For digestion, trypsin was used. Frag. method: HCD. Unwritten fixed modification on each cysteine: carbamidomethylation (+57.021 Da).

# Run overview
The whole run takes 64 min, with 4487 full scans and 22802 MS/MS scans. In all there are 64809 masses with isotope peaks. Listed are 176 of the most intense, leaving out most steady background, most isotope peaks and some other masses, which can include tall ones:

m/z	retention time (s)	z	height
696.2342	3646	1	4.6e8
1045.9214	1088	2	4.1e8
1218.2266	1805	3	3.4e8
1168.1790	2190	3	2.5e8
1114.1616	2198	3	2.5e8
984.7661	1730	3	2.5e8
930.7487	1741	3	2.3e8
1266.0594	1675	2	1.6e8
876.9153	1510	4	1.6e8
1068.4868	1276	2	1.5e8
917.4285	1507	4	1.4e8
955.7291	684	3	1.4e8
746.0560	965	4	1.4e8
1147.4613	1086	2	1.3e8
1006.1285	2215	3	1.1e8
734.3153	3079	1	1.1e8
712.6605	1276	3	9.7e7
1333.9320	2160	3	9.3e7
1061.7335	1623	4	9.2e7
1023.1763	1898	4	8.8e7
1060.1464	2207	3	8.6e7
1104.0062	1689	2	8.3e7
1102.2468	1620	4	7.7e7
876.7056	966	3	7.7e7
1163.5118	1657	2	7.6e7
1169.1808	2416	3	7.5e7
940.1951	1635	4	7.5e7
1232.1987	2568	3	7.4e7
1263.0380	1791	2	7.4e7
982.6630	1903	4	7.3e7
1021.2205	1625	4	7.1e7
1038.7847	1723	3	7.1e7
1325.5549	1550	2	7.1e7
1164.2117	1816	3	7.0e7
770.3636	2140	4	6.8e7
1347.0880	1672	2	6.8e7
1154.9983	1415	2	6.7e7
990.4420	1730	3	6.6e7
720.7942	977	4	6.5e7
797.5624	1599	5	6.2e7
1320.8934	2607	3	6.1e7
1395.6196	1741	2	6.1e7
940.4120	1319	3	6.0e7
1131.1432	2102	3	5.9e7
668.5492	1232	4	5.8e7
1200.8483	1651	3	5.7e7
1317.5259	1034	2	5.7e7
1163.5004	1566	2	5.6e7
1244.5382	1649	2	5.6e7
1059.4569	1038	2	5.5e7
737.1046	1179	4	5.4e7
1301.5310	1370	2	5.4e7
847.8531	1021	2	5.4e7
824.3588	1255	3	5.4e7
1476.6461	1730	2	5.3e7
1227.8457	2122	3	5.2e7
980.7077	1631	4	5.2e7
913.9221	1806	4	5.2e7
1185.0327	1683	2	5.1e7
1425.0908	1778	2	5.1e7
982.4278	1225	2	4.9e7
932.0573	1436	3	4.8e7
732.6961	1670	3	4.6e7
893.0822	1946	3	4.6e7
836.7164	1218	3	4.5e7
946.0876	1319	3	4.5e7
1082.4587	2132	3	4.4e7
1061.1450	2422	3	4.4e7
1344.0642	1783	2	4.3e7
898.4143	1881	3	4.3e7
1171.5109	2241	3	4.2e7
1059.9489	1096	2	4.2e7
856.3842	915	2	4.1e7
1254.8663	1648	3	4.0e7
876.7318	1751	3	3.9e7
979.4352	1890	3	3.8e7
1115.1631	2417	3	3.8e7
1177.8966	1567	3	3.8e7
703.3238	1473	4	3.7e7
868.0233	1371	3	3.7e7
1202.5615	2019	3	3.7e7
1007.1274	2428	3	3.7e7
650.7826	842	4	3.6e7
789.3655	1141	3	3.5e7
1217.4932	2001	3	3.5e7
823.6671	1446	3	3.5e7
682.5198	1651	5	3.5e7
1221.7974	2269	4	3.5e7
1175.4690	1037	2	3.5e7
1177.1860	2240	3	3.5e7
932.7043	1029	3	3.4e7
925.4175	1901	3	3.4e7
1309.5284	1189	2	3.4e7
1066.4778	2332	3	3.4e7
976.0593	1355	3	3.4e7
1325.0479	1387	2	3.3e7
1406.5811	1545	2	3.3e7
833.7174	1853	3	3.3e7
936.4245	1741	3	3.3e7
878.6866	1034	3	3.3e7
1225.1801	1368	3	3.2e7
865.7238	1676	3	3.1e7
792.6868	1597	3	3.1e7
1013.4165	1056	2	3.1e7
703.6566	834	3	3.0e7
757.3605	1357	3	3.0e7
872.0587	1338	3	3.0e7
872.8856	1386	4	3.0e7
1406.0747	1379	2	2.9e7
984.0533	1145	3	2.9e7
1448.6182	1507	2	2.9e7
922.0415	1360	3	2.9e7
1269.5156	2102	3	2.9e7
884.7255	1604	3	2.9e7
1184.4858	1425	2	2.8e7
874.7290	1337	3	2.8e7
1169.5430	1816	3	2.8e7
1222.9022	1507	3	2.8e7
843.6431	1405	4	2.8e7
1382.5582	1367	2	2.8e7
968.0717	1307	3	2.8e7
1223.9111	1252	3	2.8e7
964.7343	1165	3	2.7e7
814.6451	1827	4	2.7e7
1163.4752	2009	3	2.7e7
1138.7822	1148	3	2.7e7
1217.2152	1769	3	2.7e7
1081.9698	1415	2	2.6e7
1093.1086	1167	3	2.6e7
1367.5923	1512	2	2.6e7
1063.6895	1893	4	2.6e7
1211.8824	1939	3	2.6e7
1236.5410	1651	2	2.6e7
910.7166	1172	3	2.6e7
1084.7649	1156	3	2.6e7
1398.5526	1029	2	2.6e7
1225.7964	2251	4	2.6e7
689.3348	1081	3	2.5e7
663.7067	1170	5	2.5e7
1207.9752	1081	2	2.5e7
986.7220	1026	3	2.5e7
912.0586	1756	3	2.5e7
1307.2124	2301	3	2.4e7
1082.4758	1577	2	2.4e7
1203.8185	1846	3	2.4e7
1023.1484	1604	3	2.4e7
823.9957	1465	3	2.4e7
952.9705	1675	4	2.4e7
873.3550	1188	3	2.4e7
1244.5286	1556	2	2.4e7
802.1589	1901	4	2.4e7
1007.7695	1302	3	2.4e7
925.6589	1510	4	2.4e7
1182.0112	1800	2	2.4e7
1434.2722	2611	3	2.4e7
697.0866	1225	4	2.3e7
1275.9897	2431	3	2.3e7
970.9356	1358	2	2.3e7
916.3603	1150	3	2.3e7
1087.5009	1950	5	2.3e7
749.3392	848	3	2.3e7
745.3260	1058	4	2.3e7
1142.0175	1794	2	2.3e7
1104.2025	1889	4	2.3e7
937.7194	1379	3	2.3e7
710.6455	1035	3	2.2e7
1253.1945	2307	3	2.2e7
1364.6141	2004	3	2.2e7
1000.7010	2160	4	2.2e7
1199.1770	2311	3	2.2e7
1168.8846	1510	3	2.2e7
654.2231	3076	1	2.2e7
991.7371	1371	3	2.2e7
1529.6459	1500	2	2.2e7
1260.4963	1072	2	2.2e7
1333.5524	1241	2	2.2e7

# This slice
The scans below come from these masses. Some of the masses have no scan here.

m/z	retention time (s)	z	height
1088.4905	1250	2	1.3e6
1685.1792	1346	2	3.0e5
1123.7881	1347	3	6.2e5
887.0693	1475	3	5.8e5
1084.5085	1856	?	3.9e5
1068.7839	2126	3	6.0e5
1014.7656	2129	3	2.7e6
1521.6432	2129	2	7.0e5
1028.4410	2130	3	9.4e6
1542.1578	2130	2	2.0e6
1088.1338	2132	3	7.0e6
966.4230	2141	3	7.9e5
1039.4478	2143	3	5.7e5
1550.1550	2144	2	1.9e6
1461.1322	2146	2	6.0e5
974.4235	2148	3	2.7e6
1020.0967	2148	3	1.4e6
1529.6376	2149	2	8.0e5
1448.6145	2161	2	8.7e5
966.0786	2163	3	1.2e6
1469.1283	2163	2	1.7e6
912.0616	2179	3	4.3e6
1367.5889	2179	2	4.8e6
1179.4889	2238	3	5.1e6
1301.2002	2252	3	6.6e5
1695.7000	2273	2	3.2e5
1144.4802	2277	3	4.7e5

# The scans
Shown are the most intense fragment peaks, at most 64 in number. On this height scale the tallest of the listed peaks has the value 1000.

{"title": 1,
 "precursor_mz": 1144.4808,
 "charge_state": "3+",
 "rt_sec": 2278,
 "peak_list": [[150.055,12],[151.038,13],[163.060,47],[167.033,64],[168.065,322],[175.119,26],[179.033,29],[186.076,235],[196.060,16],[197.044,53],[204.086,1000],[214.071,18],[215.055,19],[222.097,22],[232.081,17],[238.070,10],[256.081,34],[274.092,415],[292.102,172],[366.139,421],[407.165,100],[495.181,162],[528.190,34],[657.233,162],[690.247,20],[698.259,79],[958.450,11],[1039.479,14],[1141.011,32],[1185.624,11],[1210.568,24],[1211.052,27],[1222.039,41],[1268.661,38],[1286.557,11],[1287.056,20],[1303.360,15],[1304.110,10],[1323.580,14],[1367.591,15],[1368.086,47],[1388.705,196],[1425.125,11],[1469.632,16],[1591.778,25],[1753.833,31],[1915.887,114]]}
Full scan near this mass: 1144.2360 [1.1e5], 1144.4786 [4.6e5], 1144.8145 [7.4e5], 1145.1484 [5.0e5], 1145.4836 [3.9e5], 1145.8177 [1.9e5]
Fragment matches: -
Rank 1: unknown

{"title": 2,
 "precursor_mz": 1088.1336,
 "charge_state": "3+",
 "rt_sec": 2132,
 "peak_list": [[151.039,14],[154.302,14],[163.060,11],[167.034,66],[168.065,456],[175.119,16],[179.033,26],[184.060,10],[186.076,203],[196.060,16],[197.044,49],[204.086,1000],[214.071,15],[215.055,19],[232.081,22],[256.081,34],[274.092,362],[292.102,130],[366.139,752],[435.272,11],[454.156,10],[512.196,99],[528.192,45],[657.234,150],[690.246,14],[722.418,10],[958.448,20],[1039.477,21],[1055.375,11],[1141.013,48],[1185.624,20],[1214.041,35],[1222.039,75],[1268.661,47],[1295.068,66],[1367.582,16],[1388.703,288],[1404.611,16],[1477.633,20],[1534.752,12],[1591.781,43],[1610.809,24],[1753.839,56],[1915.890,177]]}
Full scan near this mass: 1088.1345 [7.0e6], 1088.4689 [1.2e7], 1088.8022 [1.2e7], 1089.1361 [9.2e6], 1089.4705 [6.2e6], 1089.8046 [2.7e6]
Fragment matches: 175.119 = y1 +R | 435.272 = y3 +LF | 722.418 = y6 +TSV | 168.065 = HexNAc-2H2O oxonium | 186.076 = HexNAc-H2O oxonium | 204.086 = HexNAc oxonium | 366.139 = HexHexNAc oxonium | 512.196 = HexHexNAcFuc oxonium | 528.192 = Hex2HexNAc oxonium | 958.448 = Y4^2 | 1039.477 = Y5^2 | 1185.624 = Y0 | 1388.703 = Y1 | 1534.752 = Y1+Fuc | 1591.781 = Y2 | 1753.839 = Y3 | 1915.890 = Y4
Rank 1: SYNVTSVLFR carrying about 2077 Da of N-glycan of unsettled composition [0.90]

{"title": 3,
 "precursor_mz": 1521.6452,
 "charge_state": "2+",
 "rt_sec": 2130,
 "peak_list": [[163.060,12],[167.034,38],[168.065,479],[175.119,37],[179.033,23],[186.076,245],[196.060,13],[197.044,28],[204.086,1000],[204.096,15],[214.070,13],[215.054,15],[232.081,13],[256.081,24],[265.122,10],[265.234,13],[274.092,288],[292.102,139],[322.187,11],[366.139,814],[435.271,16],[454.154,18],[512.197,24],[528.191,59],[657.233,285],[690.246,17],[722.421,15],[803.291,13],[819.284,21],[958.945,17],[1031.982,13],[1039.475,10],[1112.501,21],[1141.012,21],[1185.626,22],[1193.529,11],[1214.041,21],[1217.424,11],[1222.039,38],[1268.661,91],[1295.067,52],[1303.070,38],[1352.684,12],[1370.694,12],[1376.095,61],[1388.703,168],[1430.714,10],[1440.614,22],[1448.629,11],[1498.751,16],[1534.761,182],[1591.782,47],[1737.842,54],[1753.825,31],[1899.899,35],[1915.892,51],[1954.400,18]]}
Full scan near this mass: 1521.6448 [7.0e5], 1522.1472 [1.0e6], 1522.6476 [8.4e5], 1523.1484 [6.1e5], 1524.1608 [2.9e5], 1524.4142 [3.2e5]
Fragment matches: 175.119 = y1 +R | 322.187 = y2 +F | 435.271 = y3 +L | 722.421 = y6 +TSV | 168.065 = HexNAc-2H2O oxonium | 186.076 = HexNAc-H2O oxonium | 204.086 = HexNAc oxonium | 274.092 = NeuAc-H2O oxonium | 292.102 = NeuAc oxonium | 366.139 = HexHexNAc oxonium | 512.197 = HexHexNAcFuc oxonium | 528.191 = Hex2HexNAc oxonium | 657.233 = HexHexNAcNeuAc oxonium | 1039.475 = Y5^2 | 1185.626 = Y0 | 1388.703 = Y1 | 1534.761 = Y1+Fuc | 1591.782 = Y2 | 1737.842 = Y2+Fuc | 1753.825 = Y3 | 1915.892 = Y4
Rank 1: SYN(HexNAc3Hex5Fuc1NeuAc1)VTSVLFR [0.90]

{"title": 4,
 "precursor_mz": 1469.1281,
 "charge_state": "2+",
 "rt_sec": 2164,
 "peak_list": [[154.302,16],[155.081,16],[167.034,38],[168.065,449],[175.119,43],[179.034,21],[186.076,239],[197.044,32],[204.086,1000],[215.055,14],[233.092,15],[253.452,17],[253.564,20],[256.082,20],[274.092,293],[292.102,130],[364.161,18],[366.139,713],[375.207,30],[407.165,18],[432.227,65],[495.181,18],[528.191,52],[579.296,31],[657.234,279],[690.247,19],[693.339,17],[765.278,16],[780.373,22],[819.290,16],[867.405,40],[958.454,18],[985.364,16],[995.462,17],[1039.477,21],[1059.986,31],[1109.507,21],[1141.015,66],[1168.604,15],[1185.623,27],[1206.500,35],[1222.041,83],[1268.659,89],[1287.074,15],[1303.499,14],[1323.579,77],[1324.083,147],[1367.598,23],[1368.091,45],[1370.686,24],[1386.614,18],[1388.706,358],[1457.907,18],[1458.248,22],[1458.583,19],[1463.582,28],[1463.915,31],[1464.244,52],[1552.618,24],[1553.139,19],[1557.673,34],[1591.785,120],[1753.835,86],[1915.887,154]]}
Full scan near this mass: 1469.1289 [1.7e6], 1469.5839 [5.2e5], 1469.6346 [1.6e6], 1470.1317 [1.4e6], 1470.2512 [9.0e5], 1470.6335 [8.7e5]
Fragment matches: -
Rank 1: unassigned

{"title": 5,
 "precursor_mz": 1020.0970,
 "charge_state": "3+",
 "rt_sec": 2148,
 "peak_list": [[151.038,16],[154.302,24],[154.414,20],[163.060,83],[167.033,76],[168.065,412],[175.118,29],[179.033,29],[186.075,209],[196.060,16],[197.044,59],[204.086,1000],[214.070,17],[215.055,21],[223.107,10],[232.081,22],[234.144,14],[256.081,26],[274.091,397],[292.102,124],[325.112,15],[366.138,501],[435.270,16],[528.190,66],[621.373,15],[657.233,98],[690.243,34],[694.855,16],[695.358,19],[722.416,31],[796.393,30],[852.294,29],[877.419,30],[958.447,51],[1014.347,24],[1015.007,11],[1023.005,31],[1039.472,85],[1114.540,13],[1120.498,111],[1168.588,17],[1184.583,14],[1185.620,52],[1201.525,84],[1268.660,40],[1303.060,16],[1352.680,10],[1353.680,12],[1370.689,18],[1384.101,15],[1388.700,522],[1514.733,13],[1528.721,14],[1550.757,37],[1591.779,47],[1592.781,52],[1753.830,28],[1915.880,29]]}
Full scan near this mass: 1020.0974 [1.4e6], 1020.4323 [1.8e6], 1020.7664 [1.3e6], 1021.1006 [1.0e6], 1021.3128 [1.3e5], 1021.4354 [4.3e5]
Fragment matches: 175.118 = y1 +R | 435.270 = y3 +LF | 621.373 = y5 +SV | 722.416 = y6 +T | 223.107 = a2 | 168.065 = HexNAc-2H2O oxonium | 186.075 = HexNAc-H2O oxonium | 204.086 = HexNAc oxonium | 274.091 = NeuAc-H2O oxonium | 292.102 = NeuAc oxonium | 366.138 = HexHexNAc oxonium | 528.190 = Hex2HexNAc oxonium | 657.233 = HexHexNAcNeuAc oxonium | 694.855 = Y1^2 | 796.393 = Y2^2 | 877.419 = Y3^2 | 958.447 = Y4^2 | 1039.472 = Y5^2 | 1185.620 = Y0 | 1388.700 = Y1 | 1591.779 = Y2 | 1753.830 = Y3 | 1915.880 = Y4 | 695.358 = Y1^2 M+1 | 1592.781 = Y2 M+1
Rank 1: SYN(HexNAc3Hex6NeuAc1)VTSVLFR [0.90]

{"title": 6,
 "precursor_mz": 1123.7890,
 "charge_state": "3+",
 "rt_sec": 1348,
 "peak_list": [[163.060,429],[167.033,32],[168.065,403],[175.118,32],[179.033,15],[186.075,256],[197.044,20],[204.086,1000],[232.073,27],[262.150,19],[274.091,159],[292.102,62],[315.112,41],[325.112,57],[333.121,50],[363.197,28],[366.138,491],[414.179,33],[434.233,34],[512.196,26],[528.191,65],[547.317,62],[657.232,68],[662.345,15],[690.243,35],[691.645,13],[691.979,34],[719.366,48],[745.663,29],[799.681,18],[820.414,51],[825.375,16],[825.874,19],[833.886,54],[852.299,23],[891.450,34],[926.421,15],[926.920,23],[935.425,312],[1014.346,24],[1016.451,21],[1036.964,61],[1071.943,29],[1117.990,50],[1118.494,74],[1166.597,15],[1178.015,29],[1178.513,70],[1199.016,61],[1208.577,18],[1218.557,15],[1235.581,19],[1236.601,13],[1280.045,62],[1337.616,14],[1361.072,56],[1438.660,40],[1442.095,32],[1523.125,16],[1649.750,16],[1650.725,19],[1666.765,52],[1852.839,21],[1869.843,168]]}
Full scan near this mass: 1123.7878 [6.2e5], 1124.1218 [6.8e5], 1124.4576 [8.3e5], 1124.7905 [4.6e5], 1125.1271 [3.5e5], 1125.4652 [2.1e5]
Fragment matches: 175.118 = y1 +R | 262.150 = y2 +S | 363.197 = y3 +T | 434.233 = y4 +A | 547.317 = y5 +L | 662.345 = y6 +D | 719.366 = y7 +G | 820.414 = y8 +T | 891.450 = y9 +A | 1235.581 = y12 +TEN | 232.073 = b2 +CA | 333.121 = b3 +T | 1218.557 = y12-NH3 | 315.112 = b3-H2O | 414.179 = b4-H2O | 168.065 = HexNAc-2H2O oxonium | 186.075 = HexNAc-H2O oxonium | 204.086 = HexNAc oxonium | 366.138 = HexHexNAc oxonium | 528.191 = Hex2HexNAc oxonium | 691.645 = Y2^3 | 745.663 = Y3^3 | 799.681 = Y4^3 | 833.886 = Y0^2 | 935.425 = Y1^2 | 1036.964 = Y2^2 | 1117.990 = Y3^2 | 1199.016 = Y4^2 | 1280.045 = Y5^2 | 1666.765 = Y0 | 1869.843 = Y1 | 1118.494 = Y3^2 M+1
Rank 1: CATVTENATGDLATSR with an N-glycan of about 1703 Da, composition not settled [0.90]

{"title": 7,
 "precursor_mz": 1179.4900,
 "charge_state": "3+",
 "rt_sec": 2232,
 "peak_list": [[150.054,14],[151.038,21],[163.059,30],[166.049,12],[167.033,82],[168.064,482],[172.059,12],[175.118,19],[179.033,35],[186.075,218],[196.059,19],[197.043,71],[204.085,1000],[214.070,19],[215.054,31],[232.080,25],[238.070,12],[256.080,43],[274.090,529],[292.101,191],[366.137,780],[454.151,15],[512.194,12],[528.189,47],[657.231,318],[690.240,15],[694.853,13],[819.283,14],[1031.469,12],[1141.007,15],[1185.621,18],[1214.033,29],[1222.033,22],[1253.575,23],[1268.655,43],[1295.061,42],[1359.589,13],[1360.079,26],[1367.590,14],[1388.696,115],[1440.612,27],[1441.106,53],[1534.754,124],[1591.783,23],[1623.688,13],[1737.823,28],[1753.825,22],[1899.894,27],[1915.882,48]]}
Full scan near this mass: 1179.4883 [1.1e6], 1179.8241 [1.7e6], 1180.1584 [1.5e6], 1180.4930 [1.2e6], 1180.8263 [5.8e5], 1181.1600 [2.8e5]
Fragment matches: -
Rank 1: not identified

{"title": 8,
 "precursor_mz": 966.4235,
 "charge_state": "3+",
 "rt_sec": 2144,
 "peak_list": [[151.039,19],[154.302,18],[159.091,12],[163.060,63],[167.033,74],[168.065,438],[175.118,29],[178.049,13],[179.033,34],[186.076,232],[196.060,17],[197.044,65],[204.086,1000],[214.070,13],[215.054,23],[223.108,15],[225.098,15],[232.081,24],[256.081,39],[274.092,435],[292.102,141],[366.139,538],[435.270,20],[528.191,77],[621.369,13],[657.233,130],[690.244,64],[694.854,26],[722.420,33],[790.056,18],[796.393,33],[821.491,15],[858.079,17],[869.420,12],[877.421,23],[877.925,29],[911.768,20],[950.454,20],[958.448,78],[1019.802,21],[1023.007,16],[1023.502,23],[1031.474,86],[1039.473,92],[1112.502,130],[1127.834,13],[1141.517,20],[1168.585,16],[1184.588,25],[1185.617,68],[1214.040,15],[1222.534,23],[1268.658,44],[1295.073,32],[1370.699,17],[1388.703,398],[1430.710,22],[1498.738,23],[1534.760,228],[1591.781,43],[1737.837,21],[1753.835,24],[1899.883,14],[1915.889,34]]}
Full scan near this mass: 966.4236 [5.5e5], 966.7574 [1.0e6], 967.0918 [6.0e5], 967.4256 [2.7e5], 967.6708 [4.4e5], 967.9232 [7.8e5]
Fragment matches: 175.118 = y1 +R | 435.270 = y3 +LF | 621.369 = y5 +SV | 722.420 = y6 +T | 821.491 = y7 +V | 223.108 = a2 | 168.065 = HexNAc-2H2O oxonium | 186.076 = HexNAc-H2O oxonium | 204.086 = HexNAc oxonium | 366.139 = HexHexNAc oxonium | 528.191 = Hex2HexNAc oxonium | 694.854 = Y1^2 | 796.393 = Y2^2 | 869.420 = Y2+Fuc^2 | 877.421 = Y3^2 | 958.448 = Y4^2 | 1039.473 = Y5^2 | 1185.617 = Y0 | 1388.703 = Y1 | 1534.760 = Y1+Fuc | 1591.781 = Y2 | 1737.837 = Y2+Fuc | 1753.835 = Y3 | 1915.889 = Y4 | 877.925 = Y3^2 M+1
Rank 1: SYNVTSVLFR, glycosylated (about 1712 Da of glycan, composition uncertain) [0.90]

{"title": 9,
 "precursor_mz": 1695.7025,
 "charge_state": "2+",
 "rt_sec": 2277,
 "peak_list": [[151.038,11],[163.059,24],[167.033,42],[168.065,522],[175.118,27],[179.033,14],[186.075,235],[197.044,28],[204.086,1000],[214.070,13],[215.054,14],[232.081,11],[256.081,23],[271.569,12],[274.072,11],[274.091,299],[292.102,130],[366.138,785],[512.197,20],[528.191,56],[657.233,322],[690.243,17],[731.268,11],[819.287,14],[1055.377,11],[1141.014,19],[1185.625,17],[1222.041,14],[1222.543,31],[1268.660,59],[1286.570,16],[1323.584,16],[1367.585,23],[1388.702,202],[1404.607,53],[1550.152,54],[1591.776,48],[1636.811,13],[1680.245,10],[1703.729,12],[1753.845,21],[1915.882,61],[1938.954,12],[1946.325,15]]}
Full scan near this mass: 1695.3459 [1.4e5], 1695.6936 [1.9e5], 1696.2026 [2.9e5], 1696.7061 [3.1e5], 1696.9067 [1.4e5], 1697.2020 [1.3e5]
Fragment matches: -
Rank 1: none found

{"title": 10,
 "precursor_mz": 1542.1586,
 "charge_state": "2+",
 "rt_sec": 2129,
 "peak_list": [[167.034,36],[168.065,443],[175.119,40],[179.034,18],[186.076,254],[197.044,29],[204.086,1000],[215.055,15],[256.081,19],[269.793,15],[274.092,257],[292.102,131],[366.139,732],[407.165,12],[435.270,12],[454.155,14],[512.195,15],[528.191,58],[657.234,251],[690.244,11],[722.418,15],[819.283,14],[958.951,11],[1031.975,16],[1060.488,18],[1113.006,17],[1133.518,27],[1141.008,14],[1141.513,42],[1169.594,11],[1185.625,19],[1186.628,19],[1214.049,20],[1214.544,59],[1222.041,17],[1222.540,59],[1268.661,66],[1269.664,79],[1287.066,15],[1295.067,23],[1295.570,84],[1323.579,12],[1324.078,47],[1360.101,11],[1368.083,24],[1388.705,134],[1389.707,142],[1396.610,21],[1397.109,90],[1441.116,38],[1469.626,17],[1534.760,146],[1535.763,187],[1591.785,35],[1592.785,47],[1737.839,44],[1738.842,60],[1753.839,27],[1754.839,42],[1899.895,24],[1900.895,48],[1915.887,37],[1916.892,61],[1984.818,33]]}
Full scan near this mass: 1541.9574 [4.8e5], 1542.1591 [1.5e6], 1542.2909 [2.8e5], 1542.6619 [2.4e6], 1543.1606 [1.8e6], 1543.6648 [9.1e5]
Fragment matches: 175.119 = y1 +R | 435.270 = y3 +LF | 722.418 = y6 +TSV | 168.065 = HexNAc-2H2O oxonium | 186.076 = HexNAc-H2O oxonium | 204.086 = HexNAc oxonium | 274.092 = NeuAc-H2O oxonium | 292.102 = NeuAc oxonium | 366.139 = HexHexNAc oxonium | 512.195 = HexHexNAcFuc oxonium | 528.191 = Hex2HexNAc oxonium | 657.234 = HexHexNAcNeuAc oxonium | 1185.625 = Y0 | 1388.705 = Y1 | 1534.760 = Y1+Fuc | 1591.785 = Y2 | 1737.839 = Y2+Fuc | 1753.839 = Y3 | 1915.887 = Y4 | 1186.628 = Y0 M+1 | 1389.707 = Y1 M+1 | 1535.763 = Y1+Fuc M+1 | 1592.785 = Y2 M+1 | 1738.842 = Y2+Fuc M+1 | 1754.839 = Y3 M+1 | 1916.892 = Y4 M+1
Rank 1: SYN(HexNAc4Hex4Fuc1NeuAc1)VTSVLFR [0.90]

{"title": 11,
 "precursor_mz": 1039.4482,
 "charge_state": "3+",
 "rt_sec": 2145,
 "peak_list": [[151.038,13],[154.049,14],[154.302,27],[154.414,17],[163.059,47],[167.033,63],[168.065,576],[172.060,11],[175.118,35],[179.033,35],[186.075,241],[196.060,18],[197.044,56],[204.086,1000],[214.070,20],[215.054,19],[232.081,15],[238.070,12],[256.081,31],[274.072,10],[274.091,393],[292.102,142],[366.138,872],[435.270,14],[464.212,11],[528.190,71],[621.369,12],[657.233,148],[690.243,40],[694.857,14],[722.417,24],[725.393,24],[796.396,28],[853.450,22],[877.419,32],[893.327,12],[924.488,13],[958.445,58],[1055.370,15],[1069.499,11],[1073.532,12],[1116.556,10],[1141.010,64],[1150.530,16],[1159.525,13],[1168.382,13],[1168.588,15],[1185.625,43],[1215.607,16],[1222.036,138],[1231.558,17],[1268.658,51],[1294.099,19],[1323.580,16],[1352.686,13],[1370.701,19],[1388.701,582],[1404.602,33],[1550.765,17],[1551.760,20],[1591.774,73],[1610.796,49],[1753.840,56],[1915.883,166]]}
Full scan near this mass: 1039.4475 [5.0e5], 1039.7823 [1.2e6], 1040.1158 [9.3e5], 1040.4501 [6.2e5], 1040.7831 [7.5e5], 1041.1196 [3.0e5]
Fragment matches: 175.118 = y1 +R | 435.270 = y3 +LF | 621.369 = y5 +SV | 722.417 = y6 +T | 464.212 = b4 | 168.065 = HexNAc-2H2O oxonium | 186.075 = HexNAc-H2O oxonium | 204.086 = HexNAc oxonium | 366.138 = HexHexNAc oxonium | 528.190 = Hex2HexNAc oxonium | 694.857 = Y1^2 | 796.396 = Y2^2 | 877.419 = Y3^2 | 958.445 = Y4^2 | 1185.625 = Y0 | 1388.701 = Y1 | 1591.774 = Y2 | 1753.840 = Y3 | 1915.883 = Y4
Rank 1: SYNVTSVLFR, glycosylated (about 1931 Da of glycan, composition uncertain) [0.90]

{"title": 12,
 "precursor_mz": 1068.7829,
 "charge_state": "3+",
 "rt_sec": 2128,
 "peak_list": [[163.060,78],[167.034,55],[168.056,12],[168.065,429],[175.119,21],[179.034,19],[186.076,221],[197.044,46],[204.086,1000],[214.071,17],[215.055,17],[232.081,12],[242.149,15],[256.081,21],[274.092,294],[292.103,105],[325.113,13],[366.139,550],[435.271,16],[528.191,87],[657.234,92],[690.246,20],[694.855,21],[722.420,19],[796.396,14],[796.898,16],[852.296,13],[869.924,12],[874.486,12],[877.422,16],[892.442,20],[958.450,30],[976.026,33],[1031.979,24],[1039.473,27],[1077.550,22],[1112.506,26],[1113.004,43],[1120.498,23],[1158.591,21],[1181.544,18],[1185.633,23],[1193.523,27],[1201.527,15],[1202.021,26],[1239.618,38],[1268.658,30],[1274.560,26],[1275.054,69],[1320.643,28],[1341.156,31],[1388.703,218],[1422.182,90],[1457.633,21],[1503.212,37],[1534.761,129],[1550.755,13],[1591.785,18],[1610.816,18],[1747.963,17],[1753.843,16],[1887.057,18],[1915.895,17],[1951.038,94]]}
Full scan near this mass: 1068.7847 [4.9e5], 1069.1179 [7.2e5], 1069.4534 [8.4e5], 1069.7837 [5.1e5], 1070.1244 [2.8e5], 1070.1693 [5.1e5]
Fragment matches: 175.119 = y1 +R | 435.271 = y3 +LF | 722.420 = y6 +TSV | 168.065 = HexNAc-2H2O oxonium | 186.076 = HexNAc-H2O oxonium | 204.086 = HexNAc oxonium | 274.092 = NeuAc-H2O oxonium | 292.103 = NeuAc oxonium | 366.139 = HexHexNAc oxonium | 528.191 = Hex2HexNAc oxonium | 657.234 = HexHexNAcNeuAc oxonium | 694.855 = Y1^2 | 796.396 = Y2^2 | 877.422 = Y3^2 | 958.450 = Y4^2 | 1039.473 = Y5^2 | 1185.633 = Y0 | 1388.703 = Y1 | 1534.761 = Y1+Fuc | 1591.785 = Y2 | 1753.843 = Y3 | 1915.895 = Y4 | 796.898 = Y2^2 M+1
Rank 1: SYN(HexNAc3Hex6Fuc1NeuAc1)VTSVLFR [0.90]

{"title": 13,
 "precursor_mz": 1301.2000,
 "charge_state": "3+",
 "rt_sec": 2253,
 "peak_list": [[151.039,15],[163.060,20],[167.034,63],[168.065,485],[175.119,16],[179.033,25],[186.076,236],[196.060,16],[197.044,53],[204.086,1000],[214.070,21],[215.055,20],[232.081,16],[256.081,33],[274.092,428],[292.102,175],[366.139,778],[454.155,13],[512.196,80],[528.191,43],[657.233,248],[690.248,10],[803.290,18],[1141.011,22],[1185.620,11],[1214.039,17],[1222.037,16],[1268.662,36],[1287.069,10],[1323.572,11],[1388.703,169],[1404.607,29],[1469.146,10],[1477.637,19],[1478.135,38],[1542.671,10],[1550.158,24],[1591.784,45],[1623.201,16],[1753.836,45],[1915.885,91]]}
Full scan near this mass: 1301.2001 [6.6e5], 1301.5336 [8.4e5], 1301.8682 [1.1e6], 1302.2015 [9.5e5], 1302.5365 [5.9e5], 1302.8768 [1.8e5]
Fragment matches: -
Rank 1: none found

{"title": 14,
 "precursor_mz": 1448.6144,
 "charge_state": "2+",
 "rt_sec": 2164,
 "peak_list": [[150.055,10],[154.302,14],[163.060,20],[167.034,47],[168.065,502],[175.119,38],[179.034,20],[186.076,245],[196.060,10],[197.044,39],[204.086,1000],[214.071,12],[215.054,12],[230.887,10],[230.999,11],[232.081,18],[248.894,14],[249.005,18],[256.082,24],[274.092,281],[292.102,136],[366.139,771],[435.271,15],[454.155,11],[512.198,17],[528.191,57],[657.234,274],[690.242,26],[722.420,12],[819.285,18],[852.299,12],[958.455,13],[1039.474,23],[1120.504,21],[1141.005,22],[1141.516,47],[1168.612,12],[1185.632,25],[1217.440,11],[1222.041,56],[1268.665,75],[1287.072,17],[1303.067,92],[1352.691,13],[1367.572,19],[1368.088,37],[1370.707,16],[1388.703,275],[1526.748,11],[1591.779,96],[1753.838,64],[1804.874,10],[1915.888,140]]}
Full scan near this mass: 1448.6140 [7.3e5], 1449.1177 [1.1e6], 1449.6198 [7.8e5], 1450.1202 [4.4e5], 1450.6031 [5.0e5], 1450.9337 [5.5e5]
Fragment matches: 175.119 = y1 +R | 435.271 = y3 +LF | 722.420 = y6 +TSV | 168.065 = HexNAc-2H2O oxonium | 186.076 = HexNAc-H2O oxonium | 204.086 = HexNAc oxonium | 274.092 = NeuAc-H2O oxonium | 292.102 = NeuAc oxonium | 366.139 = HexHexNAc oxonium | 528.191 = Hex2HexNAc oxonium | 657.234 = HexHexNAcNeuAc oxonium | 958.455 = Y4^2 | 1039.474 = Y5^2 | 1185.632 = Y0 | 1388.703 = Y1 | 1591.779 = Y2 | 1753.838 = Y3 | 1915.888 = Y4
Rank 1: SYNVTSVLFR plus an N-glycan near 1711 Da; its composition is open [0.90]

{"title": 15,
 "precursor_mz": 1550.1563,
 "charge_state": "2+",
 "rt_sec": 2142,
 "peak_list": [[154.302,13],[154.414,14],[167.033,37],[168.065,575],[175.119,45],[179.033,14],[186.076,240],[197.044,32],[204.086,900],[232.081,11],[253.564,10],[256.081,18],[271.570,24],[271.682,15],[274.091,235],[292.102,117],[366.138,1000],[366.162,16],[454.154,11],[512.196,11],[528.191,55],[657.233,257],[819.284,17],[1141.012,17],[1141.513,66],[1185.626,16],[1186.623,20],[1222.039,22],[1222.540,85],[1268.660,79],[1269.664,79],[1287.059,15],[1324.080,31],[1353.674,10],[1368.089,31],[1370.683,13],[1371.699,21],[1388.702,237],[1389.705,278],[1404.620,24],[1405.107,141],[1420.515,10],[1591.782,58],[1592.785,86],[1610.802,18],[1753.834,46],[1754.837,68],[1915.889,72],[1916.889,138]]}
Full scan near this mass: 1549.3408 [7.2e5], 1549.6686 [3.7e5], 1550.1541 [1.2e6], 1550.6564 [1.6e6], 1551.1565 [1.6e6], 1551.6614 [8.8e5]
Fragment matches: -
Rank 1: no reliable match

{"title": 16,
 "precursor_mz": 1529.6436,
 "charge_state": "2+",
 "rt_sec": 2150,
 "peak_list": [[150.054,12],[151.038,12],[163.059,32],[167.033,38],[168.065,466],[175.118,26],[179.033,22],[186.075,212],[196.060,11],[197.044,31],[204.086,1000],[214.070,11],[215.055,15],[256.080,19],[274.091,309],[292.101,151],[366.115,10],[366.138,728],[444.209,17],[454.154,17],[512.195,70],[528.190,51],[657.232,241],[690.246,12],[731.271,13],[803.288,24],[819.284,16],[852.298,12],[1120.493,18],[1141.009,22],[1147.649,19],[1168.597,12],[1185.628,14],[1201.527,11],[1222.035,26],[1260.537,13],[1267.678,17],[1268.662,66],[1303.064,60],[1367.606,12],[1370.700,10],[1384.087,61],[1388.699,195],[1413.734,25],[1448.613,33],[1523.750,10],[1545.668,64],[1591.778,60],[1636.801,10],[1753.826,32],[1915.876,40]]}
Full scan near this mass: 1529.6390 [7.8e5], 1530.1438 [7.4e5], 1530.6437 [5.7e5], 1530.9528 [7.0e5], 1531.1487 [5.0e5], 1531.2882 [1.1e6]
Fragment matches: -
Rank 1: unassigned

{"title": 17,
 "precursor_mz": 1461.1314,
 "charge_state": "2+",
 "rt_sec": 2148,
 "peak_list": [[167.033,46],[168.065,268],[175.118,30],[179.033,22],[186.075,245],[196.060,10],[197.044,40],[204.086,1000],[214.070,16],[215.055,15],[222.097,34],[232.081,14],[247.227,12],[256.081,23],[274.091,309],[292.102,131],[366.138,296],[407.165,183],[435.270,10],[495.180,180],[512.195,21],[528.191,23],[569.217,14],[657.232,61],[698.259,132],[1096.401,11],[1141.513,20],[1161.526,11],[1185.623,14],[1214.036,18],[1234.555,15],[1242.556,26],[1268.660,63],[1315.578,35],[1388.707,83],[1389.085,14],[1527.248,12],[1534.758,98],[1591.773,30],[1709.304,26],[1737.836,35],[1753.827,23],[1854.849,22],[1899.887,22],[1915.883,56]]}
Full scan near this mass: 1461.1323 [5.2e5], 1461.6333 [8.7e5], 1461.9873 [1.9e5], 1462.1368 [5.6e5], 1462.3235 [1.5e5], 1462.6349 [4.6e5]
Fragment matches: 175.118 = y1 +R | 435.270 = y3 +LF | 168.065 = HexNAc-2H2O oxonium | 186.075 = HexNAc-H2O oxonium | 204.086 = HexNAc oxonium | 274.091 = NeuAc-H2O oxonium | 292.102 = NeuAc oxonium | 366.138 = HexHexNAc oxonium | 512.195 = HexHexNAcFuc oxonium | 528.191 = Hex2HexNAc oxonium | 657.232 = HexHexNAcNeuAc oxonium | 1185.623 = Y0 | 1388.707 = Y1 | 1534.758 = Y1+Fuc | 1591.773 = Y2 | 1737.836 = Y2+Fuc | 1753.827 = Y3 | 1915.883 = Y4
Rank 1: SYN(HexNAc4Hex3Fuc1NeuAc1)VTSVLFR [0.90]

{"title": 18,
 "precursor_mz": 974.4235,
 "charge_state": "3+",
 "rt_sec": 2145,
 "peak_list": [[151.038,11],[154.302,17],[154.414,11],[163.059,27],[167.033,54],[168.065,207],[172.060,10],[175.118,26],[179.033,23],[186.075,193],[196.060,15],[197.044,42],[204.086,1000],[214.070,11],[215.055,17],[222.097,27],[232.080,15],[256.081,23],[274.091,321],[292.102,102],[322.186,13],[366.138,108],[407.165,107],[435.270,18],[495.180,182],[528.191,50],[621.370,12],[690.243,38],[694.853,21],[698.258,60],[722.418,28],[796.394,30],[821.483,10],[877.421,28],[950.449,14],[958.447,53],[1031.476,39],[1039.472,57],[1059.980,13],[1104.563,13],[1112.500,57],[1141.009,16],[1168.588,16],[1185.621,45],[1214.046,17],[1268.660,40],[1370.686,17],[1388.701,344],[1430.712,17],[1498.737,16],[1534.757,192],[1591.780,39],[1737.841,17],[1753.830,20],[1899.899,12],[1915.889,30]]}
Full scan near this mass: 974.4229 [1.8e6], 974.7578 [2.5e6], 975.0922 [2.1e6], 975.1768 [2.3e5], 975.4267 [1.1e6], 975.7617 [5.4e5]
Fragment matches: 175.118 = y1 +R | 322.186 = y2 +F | 435.270 = y3 +L | 621.370 = y5 +SV | 722.418 = y6 +T | 821.483 = y7 +V | 168.065 = HexNAc-2H2O oxonium | 186.075 = HexNAc-H2O oxonium | 204.086 = HexNAc oxonium | 274.091 = NeuAc-H2O oxonium | 292.102 = NeuAc oxonium | 366.138 = HexHexNAc oxonium | 528.191 = Hex2HexNAc oxonium | 694.853 = Y1^2 | 796.394 = Y2^2 | 877.421 = Y3^2 | 958.447 = Y4^2 | 1039.472 = Y5^2 | 1185.621 = Y0 | 1388.701 = Y1 | 1534.757 = Y1+Fuc | 1591.780 = Y2 | 1737.841 = Y2+Fuc | 1753.830 = Y3 | 1915.889 = Y4
Rank 1: SYN(HexNAc4Hex3Fuc1NeuAc1)VTSVLFR [0.90]

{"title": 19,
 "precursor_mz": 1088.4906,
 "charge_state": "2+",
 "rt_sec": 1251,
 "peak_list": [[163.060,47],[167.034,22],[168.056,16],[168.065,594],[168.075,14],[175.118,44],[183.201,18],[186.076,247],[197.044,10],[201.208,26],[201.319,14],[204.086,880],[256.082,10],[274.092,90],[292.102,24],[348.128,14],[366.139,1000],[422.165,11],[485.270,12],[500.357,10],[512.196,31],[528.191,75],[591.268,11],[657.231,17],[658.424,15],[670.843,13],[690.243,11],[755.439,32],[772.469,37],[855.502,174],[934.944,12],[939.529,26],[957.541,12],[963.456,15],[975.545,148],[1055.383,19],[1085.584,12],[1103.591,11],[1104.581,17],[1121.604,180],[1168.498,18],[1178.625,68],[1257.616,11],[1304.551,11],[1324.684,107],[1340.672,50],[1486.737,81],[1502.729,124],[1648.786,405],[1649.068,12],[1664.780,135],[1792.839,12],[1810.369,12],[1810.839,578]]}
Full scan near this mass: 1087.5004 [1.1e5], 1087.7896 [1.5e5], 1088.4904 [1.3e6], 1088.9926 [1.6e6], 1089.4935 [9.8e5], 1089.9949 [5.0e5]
Fragment matches: 175.118 = y1 +R | 500.357 = y4 +LVI | 658.424 = y6 +GT | 485.270 = b5 | 168.065 = HexNAc-2H2O oxonium | 186.076 = HexNAc-H2O oxonium | 204.086 = HexNAc oxonium | 366.139 = HexHexNAc oxonium | 512.196 = HexHexNAcFuc oxonium | 528.191 = Hex2HexNAc oxonium | 670.843 = Y3^2 | 772.469 = Y0 | 975.545 = Y1 | 1121.604 = Y1+Fuc | 1178.625 = Y2 | 1324.684 = Y2+Fuc | 1340.672 = Y3 | 1502.729 = Y4 | 1664.780 = Y5
Rank 1: NGTLVIR, glycosylated (about 1404 Da of glycan, composition uncertain) [0.90]

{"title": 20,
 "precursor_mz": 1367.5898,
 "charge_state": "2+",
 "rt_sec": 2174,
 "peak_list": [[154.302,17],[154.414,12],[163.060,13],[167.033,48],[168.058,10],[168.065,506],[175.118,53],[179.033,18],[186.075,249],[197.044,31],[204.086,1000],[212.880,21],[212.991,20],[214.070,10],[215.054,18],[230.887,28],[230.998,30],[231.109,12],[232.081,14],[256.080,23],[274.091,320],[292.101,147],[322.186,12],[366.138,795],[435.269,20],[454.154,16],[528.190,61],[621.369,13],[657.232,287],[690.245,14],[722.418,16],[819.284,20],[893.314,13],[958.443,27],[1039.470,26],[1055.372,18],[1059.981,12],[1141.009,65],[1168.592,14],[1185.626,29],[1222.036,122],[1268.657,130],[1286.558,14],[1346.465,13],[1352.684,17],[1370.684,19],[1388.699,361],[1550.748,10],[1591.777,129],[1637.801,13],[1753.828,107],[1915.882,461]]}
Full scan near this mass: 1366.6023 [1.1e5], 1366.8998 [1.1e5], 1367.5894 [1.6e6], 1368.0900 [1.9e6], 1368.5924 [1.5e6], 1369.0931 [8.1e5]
Fragment matches: 175.118 = y1 +R | 322.186 = y2 +F | 435.269 = y3 +L | 621.369 = y5 +SV | 722.418 = y6 +T | 168.065 = HexNAc-2H2O oxonium | 186.075 = HexNAc-H2O oxonium | 204.086 = HexNAc oxonium | 274.091 = NeuAc-H2O oxonium | 292.101 = NeuAc oxonium | 366.138 = HexHexNAc oxonium | 528.190 = Hex2HexNAc oxonium | 657.232 = HexHexNAcNeuAc oxonium | 958.443 = Y4^2 | 1039.470 = Y5^2 | 1185.626 = Y0 | 1388.699 = Y1 | 1591.777 = Y2 | 1753.828 = Y3 | 1915.882 = Y4
Rank 1: SYN(HexNAc3Hex4NeuAc1)VTSVLFR [0.90]

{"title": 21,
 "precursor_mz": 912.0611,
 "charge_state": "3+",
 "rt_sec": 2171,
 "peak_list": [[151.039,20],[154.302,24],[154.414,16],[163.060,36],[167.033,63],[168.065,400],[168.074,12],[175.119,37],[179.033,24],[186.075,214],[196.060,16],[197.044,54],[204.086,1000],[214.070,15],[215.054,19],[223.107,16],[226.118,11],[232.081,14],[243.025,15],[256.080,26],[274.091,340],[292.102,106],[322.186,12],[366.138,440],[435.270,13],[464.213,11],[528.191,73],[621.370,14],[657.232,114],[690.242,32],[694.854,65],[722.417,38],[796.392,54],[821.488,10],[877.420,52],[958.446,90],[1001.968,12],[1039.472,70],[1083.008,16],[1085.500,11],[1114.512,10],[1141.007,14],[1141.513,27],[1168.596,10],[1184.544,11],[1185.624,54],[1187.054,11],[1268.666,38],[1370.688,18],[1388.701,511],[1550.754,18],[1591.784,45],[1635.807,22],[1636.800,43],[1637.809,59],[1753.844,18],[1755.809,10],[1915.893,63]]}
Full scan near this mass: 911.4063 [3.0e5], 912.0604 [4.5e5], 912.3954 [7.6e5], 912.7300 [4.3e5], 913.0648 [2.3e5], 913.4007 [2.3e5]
Fragment matches: 175.119 = y1 +R | 322.186 = y2 +F | 435.270 = y3 +L | 621.370 = y5 +SV | 722.417 = y6 +T | 821.488 = y7 +V | 464.213 = b4 | 223.107 = a2 | 168.065 = HexNAc-2H2O oxonium | 186.075 = HexNAc-H2O oxonium | 204.086 = HexNAc oxonium | 274.091 = NeuAc-H2O oxonium | 292.102 = NeuAc oxonium | 366.138 = HexHexNAc oxonium | 528.191 = Hex2HexNAc oxonium | 657.232 = HexHexNAcNeuAc oxonium | 694.854 = Y1^2 | 796.392 = Y2^2 | 877.420 = Y3^2 | 958.446 = Y4^2 | 1039.472 = Y5^2 | 1185.624 = Y0 | 1388.701 = Y1 | 1591.784 = Y2 | 1753.844 = Y3 | 1915.893 = Y4
Rank 1: SYN(HexNAc3Hex4NeuAc1)VTSVLFR [0.90]

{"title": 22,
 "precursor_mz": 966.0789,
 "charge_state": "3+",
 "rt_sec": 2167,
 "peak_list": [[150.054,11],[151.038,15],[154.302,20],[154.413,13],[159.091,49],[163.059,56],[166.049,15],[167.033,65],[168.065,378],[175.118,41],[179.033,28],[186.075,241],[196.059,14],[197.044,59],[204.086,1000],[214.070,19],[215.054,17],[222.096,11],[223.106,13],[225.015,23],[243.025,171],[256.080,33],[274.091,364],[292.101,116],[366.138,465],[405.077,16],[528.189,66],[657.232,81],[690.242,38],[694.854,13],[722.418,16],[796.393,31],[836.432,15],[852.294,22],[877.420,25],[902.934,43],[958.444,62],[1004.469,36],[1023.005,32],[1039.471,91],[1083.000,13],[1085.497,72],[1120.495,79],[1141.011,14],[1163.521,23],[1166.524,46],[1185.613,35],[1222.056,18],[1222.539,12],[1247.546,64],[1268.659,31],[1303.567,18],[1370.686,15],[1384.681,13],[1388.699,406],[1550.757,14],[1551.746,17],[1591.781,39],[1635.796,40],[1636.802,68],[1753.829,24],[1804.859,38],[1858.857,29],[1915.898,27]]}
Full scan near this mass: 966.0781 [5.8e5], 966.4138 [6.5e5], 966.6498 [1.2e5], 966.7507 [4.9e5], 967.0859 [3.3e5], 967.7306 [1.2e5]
Fragment matches: 175.118 = y1 +R | 722.418 = y6 | 223.106 = a2 | 168.065 = HexNAc-2H2O oxonium | 186.075 = HexNAc-H2O oxonium | 204.086 = HexNAc oxonium | 274.091 = NeuAc-H2O oxonium | 292.101 = NeuAc oxonium | 366.138 = HexHexNAc oxonium | 528.189 = Hex2HexNAc oxonium | 657.232 = HexHexNAcNeuAc oxonium | 694.854 = Y1^2 | 796.393 = Y2^2 | 877.420 = Y3^2 | 958.444 = Y4^2 | 1039.471 = Y5^2 | 1185.613 = Y0 | 1388.699 = Y1 | 1591.781 = Y2 | 1753.829 = Y3 | 1915.898 = Y4
Rank 1: SYN(HexNAc3Hex5NeuAc1)VTSVLFR [0.90]

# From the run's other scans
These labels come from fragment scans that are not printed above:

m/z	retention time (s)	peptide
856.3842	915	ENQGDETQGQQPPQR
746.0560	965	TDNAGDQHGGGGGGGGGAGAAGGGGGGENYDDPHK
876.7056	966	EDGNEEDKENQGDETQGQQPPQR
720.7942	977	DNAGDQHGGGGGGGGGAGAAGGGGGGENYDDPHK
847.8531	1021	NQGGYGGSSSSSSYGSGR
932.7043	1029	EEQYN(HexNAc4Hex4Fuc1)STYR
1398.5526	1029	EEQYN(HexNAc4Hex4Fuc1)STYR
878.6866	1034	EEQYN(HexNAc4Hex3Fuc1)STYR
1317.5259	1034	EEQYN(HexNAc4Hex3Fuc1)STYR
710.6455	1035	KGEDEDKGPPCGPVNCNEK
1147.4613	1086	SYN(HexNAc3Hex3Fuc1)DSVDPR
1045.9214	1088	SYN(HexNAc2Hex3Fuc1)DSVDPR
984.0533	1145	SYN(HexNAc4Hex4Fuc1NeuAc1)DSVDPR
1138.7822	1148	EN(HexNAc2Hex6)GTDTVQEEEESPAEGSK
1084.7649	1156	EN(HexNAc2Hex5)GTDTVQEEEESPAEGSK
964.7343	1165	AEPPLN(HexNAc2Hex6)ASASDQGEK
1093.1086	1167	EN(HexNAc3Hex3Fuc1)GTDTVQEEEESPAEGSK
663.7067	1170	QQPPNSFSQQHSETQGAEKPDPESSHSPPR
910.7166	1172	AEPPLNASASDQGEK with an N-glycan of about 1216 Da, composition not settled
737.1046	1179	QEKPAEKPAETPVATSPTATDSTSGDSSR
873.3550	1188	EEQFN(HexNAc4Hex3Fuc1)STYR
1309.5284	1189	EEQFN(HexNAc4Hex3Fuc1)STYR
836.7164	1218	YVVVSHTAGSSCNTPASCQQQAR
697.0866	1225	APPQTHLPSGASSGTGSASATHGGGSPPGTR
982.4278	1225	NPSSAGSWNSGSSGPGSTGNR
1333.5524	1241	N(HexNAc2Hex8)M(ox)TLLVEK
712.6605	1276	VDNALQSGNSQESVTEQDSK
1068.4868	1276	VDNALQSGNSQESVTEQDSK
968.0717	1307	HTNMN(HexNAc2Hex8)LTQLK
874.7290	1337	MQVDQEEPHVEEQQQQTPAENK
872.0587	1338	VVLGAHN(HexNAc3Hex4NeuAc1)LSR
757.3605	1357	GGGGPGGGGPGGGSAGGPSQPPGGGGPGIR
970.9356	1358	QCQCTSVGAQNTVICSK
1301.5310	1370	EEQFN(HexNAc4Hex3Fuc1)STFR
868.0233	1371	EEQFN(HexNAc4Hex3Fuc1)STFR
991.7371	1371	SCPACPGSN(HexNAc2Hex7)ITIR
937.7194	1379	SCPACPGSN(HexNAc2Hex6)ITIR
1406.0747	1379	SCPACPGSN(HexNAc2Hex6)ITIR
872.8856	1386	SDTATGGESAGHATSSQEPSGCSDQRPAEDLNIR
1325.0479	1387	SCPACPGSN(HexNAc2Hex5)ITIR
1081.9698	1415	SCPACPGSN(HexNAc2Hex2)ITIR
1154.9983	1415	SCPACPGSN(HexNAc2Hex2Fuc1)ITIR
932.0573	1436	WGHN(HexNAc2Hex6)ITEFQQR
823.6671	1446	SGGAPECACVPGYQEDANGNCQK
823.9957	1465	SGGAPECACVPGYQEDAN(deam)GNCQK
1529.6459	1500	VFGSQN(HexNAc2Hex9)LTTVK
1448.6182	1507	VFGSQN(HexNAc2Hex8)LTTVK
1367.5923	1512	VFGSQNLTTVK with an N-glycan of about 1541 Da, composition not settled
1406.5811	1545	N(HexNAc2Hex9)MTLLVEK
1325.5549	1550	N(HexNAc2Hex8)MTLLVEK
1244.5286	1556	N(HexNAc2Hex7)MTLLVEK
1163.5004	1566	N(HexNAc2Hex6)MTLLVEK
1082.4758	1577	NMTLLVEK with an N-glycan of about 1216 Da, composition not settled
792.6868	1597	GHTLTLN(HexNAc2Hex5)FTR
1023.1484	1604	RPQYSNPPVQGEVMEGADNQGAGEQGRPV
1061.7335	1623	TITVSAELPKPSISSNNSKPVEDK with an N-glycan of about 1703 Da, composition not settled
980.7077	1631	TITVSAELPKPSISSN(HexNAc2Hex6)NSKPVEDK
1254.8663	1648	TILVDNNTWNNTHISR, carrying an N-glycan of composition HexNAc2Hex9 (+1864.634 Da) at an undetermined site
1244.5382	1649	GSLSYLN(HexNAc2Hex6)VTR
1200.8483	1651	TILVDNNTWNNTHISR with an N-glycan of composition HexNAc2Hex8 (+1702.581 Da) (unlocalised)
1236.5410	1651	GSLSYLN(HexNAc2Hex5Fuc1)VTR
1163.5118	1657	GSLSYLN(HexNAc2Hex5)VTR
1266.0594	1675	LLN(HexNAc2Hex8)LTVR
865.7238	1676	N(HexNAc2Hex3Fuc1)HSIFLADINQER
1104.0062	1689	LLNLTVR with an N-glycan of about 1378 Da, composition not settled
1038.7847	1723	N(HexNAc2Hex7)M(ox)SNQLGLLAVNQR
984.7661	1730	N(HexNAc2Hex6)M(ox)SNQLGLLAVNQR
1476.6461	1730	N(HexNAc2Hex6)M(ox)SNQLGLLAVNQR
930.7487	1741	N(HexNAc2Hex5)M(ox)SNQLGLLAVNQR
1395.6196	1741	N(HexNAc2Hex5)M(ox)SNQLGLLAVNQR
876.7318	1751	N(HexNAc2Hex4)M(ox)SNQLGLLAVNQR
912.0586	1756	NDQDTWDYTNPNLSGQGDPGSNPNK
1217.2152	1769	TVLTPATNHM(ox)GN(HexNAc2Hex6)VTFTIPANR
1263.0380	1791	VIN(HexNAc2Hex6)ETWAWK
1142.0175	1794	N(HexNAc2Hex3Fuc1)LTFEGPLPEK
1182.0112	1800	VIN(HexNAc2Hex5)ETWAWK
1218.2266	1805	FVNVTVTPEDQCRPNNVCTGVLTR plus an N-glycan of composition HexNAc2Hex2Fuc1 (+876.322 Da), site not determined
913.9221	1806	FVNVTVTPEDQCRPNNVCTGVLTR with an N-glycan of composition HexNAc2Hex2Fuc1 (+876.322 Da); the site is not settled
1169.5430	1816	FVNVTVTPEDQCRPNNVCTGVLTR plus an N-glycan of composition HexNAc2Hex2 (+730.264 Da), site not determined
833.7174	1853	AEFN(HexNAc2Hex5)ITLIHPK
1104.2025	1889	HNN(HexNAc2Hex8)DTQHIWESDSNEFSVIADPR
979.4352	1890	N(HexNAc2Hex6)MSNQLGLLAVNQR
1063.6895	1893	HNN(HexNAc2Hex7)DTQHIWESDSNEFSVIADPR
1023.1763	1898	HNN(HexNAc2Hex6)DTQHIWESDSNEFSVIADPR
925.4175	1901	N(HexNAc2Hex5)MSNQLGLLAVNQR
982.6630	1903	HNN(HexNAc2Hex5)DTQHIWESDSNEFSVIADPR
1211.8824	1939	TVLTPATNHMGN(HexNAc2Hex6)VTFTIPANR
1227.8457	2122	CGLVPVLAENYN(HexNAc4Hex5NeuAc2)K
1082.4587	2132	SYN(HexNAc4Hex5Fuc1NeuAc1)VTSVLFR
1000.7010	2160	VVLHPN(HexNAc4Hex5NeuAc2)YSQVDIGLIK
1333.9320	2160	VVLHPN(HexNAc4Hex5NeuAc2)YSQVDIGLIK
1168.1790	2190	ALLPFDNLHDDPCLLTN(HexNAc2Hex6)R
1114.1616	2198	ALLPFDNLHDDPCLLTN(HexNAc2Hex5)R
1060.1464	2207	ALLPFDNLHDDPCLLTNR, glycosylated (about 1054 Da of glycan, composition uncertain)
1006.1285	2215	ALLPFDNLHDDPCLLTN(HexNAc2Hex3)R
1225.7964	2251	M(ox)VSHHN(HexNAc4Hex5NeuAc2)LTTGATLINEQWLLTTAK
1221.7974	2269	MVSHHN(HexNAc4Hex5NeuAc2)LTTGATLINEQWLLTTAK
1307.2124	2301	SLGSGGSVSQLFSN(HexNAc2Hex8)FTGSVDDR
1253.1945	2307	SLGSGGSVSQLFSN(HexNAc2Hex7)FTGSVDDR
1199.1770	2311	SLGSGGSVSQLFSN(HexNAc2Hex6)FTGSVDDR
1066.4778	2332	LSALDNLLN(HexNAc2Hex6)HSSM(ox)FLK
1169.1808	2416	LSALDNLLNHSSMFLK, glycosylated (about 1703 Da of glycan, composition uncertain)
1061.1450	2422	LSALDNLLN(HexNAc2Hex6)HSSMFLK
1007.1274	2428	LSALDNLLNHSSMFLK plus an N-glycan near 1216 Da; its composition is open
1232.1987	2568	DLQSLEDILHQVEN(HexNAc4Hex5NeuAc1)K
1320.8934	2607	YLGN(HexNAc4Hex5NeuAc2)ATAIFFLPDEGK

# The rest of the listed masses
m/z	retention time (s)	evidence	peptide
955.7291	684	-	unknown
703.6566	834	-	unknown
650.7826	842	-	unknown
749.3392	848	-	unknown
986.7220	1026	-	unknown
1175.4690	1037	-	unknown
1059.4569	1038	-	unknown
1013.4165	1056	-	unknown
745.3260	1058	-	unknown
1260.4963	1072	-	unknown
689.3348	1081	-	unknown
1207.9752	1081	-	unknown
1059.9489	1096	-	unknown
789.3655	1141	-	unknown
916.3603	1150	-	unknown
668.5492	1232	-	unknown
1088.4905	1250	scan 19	NGTLVIR, glycosylated (about 1404 Da of glycan, composition uncertain)
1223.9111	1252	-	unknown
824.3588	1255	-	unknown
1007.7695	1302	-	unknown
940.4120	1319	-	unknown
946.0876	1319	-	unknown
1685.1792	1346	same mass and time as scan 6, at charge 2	CATVTENATGDLATSR, glycosylated (about 1703 Da of glycan, composition uncertain)
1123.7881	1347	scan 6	CATVTENATGDLATSR carrying about 1703 Da of N-glycan of unsettled composition
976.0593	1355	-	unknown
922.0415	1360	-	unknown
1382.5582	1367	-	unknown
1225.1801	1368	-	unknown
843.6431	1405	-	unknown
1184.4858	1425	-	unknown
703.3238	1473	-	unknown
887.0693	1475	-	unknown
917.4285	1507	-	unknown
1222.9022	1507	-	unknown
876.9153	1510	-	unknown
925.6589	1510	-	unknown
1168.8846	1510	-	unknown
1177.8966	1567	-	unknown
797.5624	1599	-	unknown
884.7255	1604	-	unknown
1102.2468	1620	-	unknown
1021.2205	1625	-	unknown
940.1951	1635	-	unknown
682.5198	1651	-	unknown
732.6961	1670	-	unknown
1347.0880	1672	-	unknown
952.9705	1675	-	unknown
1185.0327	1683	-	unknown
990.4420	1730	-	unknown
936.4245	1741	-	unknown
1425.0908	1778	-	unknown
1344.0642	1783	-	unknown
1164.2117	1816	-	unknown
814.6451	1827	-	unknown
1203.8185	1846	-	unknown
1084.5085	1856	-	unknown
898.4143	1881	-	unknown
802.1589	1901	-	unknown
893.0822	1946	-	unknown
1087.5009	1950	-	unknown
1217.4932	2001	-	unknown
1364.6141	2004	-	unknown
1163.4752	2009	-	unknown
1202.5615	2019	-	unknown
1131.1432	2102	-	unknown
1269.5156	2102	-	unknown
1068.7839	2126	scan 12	SYN(HexNAc3Hex6Fuc1NeuAc1)VTSVLFR
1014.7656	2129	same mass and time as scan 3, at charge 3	SYN(HexNAc3Hex5Fuc1NeuAc1)VTSVLFR
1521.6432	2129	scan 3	SYN(HexNAc3Hex5Fuc1NeuAc1)VTSVLFR
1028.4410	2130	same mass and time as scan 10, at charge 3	SYN(HexNAc4Hex4Fuc1NeuAc1)VTSVLFR
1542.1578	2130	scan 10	SYN(HexNAc4Hex4Fuc1NeuAc1)VTSVLFR
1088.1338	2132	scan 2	SYNVTSVLFR, glycosylated (about 2077 Da of glycan, composition uncertain)
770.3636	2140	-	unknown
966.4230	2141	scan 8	SYNVTSVLFR with an N-glycan of about 1712 Da, composition not settled
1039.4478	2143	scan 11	SYNVTSVLFR with an N-glycan of about 1931 Da, composition not settled
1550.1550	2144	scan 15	unknown
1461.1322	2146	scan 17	SYN(HexNAc4Hex3Fuc1NeuAc1)VTSVLFR
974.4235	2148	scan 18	SYN(HexNAc4Hex3Fuc1NeuAc1)VTSVLFR
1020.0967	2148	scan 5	SYN(HexNAc3Hex6NeuAc1)VTSVLFR
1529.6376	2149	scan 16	unknown
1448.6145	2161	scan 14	SYNVTSVLFR with an N-glycan of about 1711 Da, composition not settled
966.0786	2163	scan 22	SYN(HexNAc3Hex5NeuAc1)VTSVLFR
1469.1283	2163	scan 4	unknown
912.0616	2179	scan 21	SYN(HexNAc3Hex4NeuAc1)VTSVLFR
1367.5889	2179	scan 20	SYN(HexNAc3Hex4NeuAc1)VTSVLFR
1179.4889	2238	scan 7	unknown
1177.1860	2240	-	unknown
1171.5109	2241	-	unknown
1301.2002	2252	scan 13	unknown
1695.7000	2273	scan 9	unknown
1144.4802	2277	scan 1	unknown
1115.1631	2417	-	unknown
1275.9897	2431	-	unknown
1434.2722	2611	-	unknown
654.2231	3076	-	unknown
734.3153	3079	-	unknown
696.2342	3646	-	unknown